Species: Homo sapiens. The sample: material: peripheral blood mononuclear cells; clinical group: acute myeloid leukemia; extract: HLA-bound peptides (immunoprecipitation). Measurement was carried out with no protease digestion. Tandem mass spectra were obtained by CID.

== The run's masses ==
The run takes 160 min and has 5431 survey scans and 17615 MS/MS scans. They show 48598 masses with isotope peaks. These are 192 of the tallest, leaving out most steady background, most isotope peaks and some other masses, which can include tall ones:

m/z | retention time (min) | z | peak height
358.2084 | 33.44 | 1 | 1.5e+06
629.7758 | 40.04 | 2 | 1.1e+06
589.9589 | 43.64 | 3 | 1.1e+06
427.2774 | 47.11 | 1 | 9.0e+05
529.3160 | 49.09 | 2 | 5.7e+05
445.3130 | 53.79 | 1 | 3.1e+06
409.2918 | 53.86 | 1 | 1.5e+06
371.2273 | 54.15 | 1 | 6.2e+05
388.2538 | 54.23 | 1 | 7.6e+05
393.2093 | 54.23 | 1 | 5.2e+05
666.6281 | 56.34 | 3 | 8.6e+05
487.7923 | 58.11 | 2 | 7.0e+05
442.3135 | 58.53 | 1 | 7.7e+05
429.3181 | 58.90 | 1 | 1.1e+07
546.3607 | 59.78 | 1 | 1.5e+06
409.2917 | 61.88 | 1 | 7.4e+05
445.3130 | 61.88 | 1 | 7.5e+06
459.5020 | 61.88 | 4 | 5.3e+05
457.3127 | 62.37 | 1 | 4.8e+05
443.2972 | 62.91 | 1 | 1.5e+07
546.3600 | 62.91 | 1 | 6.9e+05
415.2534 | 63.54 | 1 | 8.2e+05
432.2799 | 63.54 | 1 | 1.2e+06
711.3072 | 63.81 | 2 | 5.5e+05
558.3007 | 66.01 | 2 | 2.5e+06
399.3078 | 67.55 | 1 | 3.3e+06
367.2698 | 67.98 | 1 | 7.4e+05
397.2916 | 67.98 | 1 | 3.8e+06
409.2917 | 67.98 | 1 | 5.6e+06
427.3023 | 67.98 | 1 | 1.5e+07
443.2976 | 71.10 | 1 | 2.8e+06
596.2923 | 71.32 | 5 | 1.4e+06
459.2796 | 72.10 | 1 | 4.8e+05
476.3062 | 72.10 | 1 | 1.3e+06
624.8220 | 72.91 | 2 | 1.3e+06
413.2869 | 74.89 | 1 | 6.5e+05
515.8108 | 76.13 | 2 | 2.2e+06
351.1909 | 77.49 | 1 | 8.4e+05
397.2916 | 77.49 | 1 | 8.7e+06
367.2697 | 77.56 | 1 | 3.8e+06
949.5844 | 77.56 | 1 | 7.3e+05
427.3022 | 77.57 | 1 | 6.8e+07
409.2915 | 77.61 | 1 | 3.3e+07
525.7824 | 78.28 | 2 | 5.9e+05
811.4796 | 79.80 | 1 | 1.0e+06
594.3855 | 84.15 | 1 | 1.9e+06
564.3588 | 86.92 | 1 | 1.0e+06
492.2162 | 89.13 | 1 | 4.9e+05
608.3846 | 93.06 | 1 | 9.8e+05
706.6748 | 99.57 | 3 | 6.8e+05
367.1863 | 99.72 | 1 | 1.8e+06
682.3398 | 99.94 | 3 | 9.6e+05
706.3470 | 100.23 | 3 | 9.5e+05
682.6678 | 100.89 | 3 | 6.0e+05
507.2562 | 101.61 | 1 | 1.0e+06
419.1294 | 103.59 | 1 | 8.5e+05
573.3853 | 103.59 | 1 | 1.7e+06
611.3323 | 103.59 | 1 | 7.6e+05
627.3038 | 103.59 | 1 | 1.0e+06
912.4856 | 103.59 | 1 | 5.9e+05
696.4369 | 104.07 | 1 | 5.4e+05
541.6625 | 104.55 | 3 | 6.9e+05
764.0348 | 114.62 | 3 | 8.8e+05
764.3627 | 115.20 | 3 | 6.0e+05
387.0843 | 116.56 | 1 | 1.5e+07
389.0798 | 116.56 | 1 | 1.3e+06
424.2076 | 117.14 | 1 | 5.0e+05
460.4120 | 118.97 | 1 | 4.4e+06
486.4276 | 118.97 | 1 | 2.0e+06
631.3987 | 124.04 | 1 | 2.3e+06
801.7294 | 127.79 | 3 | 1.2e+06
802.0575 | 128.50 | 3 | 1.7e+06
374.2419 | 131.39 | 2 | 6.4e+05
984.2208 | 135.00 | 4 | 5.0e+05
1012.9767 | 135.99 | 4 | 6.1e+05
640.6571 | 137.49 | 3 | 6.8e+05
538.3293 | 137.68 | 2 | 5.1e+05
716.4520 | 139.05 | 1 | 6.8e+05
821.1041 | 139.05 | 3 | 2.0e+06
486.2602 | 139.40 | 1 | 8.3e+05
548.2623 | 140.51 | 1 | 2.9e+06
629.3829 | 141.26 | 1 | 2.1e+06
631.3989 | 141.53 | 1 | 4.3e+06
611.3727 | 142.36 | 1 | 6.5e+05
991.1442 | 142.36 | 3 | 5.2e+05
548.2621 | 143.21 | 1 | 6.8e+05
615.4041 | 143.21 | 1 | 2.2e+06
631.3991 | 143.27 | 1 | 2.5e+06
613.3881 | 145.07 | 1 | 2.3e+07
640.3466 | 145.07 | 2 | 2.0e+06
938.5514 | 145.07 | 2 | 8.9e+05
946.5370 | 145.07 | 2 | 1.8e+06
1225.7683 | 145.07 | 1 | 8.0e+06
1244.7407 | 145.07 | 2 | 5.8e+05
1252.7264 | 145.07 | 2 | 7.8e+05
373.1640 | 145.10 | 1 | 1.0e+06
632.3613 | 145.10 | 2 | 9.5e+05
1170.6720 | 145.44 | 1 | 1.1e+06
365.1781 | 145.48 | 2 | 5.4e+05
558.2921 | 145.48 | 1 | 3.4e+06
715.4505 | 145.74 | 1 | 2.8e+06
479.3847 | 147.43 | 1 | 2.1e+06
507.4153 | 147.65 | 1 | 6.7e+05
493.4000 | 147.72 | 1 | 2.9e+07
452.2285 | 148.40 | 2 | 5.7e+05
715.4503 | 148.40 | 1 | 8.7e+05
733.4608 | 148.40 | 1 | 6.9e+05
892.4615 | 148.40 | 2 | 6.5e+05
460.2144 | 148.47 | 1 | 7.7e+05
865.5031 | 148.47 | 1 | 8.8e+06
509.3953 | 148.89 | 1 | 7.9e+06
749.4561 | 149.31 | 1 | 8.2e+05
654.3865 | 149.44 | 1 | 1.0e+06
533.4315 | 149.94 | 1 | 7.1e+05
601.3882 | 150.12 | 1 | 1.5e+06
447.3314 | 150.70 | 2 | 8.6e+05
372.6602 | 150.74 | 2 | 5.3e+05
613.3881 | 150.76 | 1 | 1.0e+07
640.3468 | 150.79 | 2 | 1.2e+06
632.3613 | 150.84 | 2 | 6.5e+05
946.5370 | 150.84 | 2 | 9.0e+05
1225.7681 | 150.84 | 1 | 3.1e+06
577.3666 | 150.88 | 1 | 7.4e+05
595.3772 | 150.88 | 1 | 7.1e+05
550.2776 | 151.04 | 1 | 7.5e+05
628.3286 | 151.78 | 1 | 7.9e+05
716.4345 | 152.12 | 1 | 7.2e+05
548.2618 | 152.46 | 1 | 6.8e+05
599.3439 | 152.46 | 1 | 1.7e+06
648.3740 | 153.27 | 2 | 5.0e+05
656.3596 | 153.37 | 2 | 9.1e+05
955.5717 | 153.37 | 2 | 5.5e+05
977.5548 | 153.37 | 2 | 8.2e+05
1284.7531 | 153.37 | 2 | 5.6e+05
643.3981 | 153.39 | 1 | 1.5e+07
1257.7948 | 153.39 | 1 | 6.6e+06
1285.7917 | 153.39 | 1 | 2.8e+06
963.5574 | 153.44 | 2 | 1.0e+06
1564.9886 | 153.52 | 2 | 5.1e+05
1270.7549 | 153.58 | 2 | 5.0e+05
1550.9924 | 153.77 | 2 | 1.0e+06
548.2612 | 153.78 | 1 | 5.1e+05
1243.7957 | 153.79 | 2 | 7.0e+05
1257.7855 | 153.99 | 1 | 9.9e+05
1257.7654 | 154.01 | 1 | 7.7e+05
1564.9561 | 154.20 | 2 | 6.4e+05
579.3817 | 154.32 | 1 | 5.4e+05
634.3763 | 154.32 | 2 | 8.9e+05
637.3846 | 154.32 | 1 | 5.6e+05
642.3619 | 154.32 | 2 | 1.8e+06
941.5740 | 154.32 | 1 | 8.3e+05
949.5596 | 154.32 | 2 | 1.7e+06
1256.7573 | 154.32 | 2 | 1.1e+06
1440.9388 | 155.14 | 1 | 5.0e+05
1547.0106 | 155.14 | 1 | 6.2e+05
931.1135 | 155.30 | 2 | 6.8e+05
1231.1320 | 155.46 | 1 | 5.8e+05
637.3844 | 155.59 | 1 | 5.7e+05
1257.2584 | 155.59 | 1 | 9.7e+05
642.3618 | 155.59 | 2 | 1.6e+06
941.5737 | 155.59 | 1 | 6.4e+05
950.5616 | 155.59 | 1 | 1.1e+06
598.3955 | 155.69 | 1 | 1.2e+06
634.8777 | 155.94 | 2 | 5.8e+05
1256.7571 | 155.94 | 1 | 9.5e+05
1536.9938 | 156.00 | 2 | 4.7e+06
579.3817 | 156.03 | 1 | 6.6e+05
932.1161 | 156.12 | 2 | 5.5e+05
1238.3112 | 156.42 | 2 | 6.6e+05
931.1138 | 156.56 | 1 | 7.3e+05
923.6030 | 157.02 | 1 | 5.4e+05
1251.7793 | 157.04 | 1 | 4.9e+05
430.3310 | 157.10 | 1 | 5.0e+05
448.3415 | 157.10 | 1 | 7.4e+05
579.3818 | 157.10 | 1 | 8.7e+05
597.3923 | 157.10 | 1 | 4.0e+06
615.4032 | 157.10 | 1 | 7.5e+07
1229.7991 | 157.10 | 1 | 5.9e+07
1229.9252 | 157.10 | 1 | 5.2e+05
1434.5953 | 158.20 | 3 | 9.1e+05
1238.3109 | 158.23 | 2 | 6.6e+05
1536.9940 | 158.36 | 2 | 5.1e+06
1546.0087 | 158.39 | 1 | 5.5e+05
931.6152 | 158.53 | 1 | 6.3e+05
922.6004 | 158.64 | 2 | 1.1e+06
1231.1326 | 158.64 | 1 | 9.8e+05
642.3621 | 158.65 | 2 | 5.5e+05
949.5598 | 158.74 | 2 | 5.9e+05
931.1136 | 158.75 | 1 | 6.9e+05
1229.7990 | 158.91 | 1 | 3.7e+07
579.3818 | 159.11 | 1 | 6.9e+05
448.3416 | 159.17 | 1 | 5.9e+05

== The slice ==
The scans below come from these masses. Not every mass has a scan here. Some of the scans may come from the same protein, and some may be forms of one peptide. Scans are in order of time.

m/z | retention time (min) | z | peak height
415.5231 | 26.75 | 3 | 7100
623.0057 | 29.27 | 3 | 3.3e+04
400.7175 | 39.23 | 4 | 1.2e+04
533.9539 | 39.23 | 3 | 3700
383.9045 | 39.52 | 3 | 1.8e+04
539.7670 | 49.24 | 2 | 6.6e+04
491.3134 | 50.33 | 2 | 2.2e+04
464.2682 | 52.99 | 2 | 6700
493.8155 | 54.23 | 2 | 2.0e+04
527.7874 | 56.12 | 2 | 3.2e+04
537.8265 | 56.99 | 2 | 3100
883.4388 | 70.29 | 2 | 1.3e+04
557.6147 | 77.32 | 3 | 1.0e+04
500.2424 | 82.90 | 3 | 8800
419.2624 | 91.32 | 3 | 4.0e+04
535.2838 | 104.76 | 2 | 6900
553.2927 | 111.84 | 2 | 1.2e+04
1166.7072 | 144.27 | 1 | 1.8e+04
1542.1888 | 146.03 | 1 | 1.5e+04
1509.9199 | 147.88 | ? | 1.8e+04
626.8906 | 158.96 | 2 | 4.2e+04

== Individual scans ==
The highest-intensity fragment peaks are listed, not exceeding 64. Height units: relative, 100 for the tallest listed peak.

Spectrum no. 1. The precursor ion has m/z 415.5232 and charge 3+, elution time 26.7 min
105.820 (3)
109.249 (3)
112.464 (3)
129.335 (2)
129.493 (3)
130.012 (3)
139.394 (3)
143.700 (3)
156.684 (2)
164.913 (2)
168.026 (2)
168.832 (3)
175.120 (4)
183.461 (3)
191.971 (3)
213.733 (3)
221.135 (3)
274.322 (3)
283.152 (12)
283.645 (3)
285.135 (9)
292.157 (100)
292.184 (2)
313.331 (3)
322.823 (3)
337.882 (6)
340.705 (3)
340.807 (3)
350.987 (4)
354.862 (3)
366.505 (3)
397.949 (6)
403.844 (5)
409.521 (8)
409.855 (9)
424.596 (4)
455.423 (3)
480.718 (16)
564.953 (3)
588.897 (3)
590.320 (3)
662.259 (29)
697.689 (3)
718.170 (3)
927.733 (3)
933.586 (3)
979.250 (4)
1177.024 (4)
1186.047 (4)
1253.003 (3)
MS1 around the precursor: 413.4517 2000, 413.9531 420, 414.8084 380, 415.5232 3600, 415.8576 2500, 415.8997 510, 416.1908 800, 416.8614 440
Annotation: none
Candidate: no reliable match

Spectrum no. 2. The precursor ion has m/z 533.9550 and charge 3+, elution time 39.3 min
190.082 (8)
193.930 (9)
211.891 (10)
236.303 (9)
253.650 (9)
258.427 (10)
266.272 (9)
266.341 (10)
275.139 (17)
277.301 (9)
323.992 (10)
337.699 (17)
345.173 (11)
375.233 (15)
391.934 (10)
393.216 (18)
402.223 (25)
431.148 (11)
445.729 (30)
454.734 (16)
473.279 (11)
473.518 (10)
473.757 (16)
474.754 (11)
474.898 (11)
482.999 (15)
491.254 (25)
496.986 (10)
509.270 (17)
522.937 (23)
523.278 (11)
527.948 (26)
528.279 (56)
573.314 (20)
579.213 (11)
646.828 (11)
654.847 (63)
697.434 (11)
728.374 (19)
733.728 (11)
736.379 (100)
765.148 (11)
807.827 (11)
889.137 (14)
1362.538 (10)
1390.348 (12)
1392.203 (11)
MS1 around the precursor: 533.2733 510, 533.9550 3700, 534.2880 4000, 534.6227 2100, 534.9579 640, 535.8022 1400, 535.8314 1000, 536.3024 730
Annotation: {"375.233": "y3 +ISR", "337.699": "y6²⁺ +NGK", "402.223": "y7²⁺ +E", "509.270": "y9²⁺ +VD", "573.314": "y10²⁺ +K", "654.847": "y11²⁺ +Y", "736.379": "y12²⁺ +Y", "491.254": "y12³⁺", "393.216": "y7-H2O²⁺", "275.139": "b2-NH3", "454.734": "b7-H2O²⁺", "527.948": "precursor-H2O³⁺", "528.279": "precursor-NH3³⁺"}
Candidate: KYYKVDENGKISR, 0.99

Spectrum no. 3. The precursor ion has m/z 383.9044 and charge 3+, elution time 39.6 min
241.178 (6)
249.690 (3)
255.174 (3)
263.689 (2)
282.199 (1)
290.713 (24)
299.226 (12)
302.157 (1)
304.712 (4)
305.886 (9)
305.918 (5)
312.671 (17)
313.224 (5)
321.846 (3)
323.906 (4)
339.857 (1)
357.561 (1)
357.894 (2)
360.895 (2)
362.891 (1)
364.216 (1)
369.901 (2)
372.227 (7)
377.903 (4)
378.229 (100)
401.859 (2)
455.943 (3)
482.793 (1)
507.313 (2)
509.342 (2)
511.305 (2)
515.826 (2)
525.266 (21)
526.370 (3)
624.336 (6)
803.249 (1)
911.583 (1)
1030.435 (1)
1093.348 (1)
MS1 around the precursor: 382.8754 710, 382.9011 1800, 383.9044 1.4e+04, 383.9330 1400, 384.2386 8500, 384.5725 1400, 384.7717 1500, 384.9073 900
Annotation: {"525.266": "y5", "624.336": "y6 +V", "312.671": "y6²⁺", "511.305": "y10²⁺", "526.370": "b5", "263.689": "b5²⁺", "313.224": "b6²⁺ +V", "515.826": "b10²⁺", "509.342": "b5-NH3", "255.174": "b5-NH3²⁺", "304.712": "b6-NH3²⁺", "507.313": "b10-NH3²⁺", "377.903": "precursor-H2O³⁺", "378.229": "precursor-NH3³⁺"}
Candidate: KKVGIVGKYGT, 0.90

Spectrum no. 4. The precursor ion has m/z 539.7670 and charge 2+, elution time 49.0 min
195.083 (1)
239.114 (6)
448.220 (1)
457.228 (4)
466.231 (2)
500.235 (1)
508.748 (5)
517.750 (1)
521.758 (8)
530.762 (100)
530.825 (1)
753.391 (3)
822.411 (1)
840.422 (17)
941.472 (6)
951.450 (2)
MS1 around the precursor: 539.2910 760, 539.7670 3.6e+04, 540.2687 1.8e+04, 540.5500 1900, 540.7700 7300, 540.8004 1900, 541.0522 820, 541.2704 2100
Annotation: {"753.391": "y7", "840.422": "y8 +S", "941.472": "y9 +T", "239.114": "b2 +HT", "457.228": "b9²⁺", "822.411": "y8-H2O", "448.220": "b9-H2O²⁺", "530.762": "precursor-H2O²⁺"}
Candidate: HTSGSLSSRF, 0.90

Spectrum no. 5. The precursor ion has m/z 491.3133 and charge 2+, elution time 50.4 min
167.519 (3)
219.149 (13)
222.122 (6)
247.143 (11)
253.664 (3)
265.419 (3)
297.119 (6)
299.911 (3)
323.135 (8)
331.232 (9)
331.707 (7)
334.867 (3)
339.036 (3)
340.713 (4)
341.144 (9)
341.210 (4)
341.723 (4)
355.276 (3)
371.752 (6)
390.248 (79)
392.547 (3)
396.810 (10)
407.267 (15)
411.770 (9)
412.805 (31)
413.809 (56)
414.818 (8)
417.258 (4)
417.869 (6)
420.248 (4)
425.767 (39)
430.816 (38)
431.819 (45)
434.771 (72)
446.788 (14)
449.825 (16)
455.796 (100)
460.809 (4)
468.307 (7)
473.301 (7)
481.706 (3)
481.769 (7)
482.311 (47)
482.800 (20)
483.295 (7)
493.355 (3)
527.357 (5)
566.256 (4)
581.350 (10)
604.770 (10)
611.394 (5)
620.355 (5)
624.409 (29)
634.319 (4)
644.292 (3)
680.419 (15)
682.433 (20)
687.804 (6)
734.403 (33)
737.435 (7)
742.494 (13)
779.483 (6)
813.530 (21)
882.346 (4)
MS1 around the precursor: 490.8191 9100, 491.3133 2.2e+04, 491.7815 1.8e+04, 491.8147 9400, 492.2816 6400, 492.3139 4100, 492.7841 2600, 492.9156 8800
Annotation: {"742.494": "y7", "371.752": "y7²⁺", "813.530": "y8 +A", "407.267": "y8²⁺", "455.796": "y9²⁺ +P", "581.350": "b6", "680.419": "b7 +V", "340.713": "b7²⁺", "737.435": "b8 +G", "425.767": "b9²⁺ +L", "222.122": "b3-H2O", "331.707": "b7-H2O²⁺", "482.311": "precursor-H2O²⁺", "482.800": "precursor-NH3²⁺"}
Candidate: APAGRKVGLI, 0.99

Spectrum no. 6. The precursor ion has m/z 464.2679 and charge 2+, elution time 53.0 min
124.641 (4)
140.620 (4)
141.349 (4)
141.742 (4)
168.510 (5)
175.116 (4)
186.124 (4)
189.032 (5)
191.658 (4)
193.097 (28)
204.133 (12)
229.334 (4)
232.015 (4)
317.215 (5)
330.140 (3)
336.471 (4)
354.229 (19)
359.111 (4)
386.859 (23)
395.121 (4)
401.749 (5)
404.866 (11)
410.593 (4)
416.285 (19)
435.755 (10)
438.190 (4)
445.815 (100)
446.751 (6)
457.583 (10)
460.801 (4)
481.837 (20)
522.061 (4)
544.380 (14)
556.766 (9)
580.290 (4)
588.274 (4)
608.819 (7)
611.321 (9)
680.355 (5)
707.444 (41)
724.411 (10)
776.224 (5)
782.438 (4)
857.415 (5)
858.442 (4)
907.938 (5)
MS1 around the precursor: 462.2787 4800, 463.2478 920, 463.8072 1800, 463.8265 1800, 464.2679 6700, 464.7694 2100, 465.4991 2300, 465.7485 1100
Annotation: {"204.133": "y2 +GK", "317.215": "y3 +L", "416.285": "y4 +V", "544.380": "y5 +K", "707.444": "y6 +Y", "354.229": "y6²⁺", "435.755": "y7²⁺ +Y", "611.321": "b5", "724.411": "b6 +L", "186.124": "y2-H2O", "193.097": "a2"}
Candidate: GYYKVLGK, 0.99

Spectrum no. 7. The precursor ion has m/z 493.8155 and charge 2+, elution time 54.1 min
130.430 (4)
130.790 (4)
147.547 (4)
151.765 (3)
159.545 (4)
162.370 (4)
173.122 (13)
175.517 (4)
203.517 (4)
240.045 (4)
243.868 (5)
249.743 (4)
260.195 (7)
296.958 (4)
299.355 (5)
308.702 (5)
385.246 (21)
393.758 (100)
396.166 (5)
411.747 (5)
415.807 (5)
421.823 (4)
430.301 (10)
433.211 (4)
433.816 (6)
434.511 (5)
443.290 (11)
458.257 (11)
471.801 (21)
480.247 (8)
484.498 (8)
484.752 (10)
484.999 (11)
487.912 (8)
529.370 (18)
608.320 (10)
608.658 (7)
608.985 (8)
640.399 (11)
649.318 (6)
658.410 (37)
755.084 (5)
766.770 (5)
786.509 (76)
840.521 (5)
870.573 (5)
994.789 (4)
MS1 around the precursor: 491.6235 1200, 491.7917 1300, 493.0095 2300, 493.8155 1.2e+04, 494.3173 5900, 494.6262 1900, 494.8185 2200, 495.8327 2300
Annotation: {"260.195": "y2 +LK", "430.301": "y4 +GL", "529.370": "y5 +V", "658.410": "y6 +E", "786.509": "y7 +K", "393.758": "y7²⁺", "443.290": "y8²⁺ +V", "458.257": "b4", "840.521": "b8", "640.399": "y6-H2O", "385.246": "y7-NH3²⁺"}
Candidate: TVKEVGLLK, 0.99

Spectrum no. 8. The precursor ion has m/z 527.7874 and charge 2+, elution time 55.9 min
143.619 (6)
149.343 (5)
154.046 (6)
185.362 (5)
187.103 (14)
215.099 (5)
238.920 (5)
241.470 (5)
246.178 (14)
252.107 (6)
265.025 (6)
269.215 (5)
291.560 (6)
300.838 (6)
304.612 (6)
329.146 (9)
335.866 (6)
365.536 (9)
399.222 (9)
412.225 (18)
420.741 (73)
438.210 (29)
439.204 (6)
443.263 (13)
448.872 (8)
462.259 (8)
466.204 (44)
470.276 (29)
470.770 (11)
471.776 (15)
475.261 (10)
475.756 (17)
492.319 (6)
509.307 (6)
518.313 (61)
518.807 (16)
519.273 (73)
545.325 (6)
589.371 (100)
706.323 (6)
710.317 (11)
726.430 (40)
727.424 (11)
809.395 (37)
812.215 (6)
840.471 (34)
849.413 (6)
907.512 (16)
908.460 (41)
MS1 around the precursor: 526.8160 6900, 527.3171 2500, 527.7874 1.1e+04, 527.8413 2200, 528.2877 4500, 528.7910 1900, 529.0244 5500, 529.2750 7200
Annotation: {"246.178": "y2 +VK", "492.319": "y4 +FV", "589.371": "y5 +P", "726.430": "y6 +H", "840.471": "y7 +N", "420.741": "y7²⁺", "470.276": "y8²⁺ +V", "215.099": "b2 +DV", "329.146": "b3 +N", "466.204": "b4 +H", "710.317": "b6 +PF", "809.395": "b7 +V", "908.460": "b8 +V", "412.225": "y7-NH3²⁺", "438.210": "a4", "519.273": "precursor-NH3²⁺", "252.107": "int. NH", "443.263": "int. PFVV"}
Candidate: DVNHPFVVK, 0.99

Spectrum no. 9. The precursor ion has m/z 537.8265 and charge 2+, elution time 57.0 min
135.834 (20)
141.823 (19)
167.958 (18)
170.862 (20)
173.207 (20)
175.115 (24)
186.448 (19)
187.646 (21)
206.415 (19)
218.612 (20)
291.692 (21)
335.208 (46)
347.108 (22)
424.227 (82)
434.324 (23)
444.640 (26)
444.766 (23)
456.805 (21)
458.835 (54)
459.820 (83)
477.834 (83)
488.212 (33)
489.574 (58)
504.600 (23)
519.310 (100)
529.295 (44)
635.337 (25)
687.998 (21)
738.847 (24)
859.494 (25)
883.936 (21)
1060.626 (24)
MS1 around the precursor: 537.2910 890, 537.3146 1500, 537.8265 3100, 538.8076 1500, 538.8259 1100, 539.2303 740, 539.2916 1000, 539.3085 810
Annotation: none
Candidate: no reliable match

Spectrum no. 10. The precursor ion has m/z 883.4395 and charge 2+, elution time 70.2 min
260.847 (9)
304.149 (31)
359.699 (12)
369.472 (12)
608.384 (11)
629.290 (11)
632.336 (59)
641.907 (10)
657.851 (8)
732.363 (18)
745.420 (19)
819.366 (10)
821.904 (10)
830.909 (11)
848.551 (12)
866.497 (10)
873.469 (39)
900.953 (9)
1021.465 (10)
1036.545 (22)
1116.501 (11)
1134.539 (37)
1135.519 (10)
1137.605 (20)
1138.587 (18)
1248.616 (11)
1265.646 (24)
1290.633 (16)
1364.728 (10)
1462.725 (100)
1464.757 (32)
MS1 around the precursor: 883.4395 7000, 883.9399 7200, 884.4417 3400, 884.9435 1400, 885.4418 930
Annotation: {"304.149": "y3 +PTS", "632.336": "y6 +RTA", "745.420": "y7 +I", "873.469": "y8 +Q", "1036.545": "y9 +Y", "1137.605": "y10 +T", "1265.646": "y11 +Q", "1364.728": "y12 +V", "629.290": "b7", "1021.465": "b10 +TYQ", "1134.539": "b11 +I", "1290.633": "b12 +R", "1462.725": "b14 +TA", "830.909": "b16²⁺ +PT", "1248.616": "y11-NH3", "821.904": "b16-H2O²⁺"}
Candidate: AASGDVQTYQIRTAPTS, 0.99

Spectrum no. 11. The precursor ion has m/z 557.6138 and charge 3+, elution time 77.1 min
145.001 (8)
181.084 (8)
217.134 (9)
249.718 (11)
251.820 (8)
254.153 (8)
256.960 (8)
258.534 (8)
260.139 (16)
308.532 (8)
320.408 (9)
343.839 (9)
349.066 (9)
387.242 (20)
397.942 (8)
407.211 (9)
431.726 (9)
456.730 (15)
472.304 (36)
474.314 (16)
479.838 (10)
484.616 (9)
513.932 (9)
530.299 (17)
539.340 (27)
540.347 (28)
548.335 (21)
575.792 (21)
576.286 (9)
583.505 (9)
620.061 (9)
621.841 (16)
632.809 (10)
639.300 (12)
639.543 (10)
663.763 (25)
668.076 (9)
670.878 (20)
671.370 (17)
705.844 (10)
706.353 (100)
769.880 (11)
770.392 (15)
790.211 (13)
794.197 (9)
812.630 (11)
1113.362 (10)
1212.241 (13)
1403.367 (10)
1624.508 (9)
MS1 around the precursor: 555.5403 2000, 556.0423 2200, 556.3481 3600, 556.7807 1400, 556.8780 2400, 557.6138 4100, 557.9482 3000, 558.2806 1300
Annotation: {"706.353": "y6", "575.792": "y10²⁺", "632.809": "y11²⁺ +N", "770.392": "y13²⁺ +KF", "513.932": "y13³⁺", "260.139": "b2 +MK", "407.211": "b3 +F", "705.844": "b12²⁺", "769.880": "b13²⁺ +K"}
Candidate: MKFNPFVTSDRSKN, 0.99

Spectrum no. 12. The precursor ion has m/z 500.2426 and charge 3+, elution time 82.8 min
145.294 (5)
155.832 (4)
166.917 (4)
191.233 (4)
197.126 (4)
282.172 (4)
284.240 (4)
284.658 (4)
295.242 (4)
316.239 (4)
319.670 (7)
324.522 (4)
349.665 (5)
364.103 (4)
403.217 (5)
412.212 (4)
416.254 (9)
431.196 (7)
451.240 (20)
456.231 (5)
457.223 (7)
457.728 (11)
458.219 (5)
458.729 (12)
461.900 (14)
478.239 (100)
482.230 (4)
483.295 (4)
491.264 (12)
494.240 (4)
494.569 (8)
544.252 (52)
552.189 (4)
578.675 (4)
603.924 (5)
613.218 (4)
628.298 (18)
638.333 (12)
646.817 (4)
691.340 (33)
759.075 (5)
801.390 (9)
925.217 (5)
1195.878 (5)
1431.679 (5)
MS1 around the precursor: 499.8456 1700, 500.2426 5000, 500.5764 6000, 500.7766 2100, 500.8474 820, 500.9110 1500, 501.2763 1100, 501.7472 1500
Annotation: {"491.264": "y5", "638.333": "y6 +F", "319.670": "y6²⁺", "801.390": "y7 +Y", "478.239": "y9²⁺ +PG", "628.298": "y11²⁺ +YH", "461.900": "y12³⁺ +K", "544.252": "b4", "349.665": "b6²⁺ +PG", "431.196": "b7²⁺ +Y", "646.817": "b11²⁺", "494.240": "precursor-H2O³⁺", "494.569": "precursor-NH3³⁺"}
Candidate: DKYHPGYFGKVGM, 0.99

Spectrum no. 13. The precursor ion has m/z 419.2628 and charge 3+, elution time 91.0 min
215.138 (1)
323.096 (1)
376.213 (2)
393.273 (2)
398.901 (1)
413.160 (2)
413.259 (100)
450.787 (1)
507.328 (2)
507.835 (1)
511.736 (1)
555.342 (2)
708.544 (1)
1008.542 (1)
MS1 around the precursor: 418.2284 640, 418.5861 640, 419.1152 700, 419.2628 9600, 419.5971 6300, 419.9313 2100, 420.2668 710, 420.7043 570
Annotation: {"393.273": "y6²⁺", "450.787": "y7²⁺ +D", "507.328": "y8²⁺ +L", "555.342": "b9²⁺", "215.138": "a2", "413.259": "precursor-H2O³⁺"}
Candidate: ELLDRILKQK, 0.45; else ELLDKILRQK, 0.40; else anything else, 0.15
More than one sequence is compatible with the scan.

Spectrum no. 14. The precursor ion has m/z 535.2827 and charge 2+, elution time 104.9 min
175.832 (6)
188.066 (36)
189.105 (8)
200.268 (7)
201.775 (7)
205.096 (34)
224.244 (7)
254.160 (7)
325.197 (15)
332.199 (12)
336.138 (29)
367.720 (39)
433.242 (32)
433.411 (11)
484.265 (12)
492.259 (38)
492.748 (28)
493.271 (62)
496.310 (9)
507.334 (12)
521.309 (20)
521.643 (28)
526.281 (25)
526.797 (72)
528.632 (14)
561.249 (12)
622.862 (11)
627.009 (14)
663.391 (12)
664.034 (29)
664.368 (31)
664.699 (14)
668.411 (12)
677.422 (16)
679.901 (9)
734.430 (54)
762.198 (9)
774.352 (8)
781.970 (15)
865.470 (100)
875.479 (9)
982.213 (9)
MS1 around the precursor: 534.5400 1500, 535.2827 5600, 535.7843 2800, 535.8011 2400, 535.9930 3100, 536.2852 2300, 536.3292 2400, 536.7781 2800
Annotation: {"205.096": "y1 +W", "336.138": "y2 +M", "254.160": "b2 +RP", "325.197": "b3 +A", "663.391": "b6 +PIQ", "332.199": "b6²⁺", "734.430": "b7 +A", "367.720": "b7²⁺", "865.470": "b8 +M", "433.242": "b8²⁺", "526.281": "precursor-H2O²⁺"}
Candidate: RPAPIQAMW, 0.98

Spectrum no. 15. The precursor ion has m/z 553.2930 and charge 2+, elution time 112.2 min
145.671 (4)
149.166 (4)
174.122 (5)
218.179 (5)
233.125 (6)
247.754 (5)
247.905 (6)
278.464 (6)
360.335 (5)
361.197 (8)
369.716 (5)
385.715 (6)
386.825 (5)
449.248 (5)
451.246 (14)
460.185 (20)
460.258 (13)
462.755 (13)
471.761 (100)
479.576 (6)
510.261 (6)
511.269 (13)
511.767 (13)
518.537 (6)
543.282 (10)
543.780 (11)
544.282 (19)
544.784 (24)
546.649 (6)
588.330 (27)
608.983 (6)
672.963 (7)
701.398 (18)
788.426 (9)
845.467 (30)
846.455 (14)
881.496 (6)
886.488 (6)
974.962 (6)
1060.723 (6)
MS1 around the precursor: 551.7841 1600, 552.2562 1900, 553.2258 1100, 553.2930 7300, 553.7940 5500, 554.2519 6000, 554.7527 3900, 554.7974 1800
Annotation: {"361.197": "y2 +RW", "460.258": "y3 +V", "588.330": "y4 +Q", "701.398": "y5 +I", "845.467": "y7 +GS", "471.761": "y8²⁺ +P", "451.246": "b8²⁺", "385.715": "y6-H2O²⁺", "462.755": "y8-H2O²⁺", "233.125": "a2", "544.282": "precursor-H2O²⁺", "544.784": "precursor-NH3²⁺"}
Candidate: YPGSIQVRW, 0.99

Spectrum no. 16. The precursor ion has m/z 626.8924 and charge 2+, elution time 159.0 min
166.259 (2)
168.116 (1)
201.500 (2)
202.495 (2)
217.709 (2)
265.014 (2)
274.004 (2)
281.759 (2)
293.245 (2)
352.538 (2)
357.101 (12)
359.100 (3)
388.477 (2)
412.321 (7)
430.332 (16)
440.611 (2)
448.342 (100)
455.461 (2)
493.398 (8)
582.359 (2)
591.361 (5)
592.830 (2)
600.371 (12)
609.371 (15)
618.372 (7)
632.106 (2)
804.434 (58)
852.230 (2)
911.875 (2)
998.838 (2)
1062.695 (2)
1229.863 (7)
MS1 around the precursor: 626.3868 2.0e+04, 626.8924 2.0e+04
Annotation: none
Candidate: no confident match

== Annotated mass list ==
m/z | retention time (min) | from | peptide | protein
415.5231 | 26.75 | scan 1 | not assigned | -
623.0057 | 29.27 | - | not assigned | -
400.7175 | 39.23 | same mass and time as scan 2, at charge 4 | KYYKVDENGKISR | RPS27A
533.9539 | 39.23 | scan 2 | KYYKVDENGKISR | RPS27A
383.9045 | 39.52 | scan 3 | KKVGIVGKYGT | RPL37A
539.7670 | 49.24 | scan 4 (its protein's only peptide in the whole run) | HTSGSLSSRF | GRAMD1A (rests on one peptide)
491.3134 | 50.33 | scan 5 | APAGRKVGLI | RPL8
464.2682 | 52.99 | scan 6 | GYYKVLGK | RPL27A
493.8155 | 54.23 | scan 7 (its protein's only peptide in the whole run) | TVKEVGLLK | MAP4 (rests on one peptide)
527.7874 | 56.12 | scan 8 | DVNHPFVVK | RPS6KA1
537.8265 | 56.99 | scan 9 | not assigned | -
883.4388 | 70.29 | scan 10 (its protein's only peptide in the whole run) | AASGDVQTYQIRTAPTS | CREB1 (rests on one peptide)
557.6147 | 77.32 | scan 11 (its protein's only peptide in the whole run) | MKFNPFVTSDRSKN | RPL26 (or a close relative) (rests on one peptide)
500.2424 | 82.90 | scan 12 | DKYHPGYFGKVGM | RPL27A
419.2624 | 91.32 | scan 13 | ELLDRILKQK (only a guess) | -
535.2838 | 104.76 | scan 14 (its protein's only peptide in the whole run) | RPAPIQAMW | OGT (rests on one peptide)
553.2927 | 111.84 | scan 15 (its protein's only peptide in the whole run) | YPGSIQVRW | HLA-DPB1 (rests on one peptide)
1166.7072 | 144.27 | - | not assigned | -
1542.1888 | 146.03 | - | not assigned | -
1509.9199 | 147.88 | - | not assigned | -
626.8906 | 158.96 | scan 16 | not assigned | -

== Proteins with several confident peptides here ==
- Scans 6 and 12: 2 peptides of Large ribosomal subunit protein uL15 (RPL27A, P46776). These scans cover residues 46-58 and 107-114 of its 148 residues.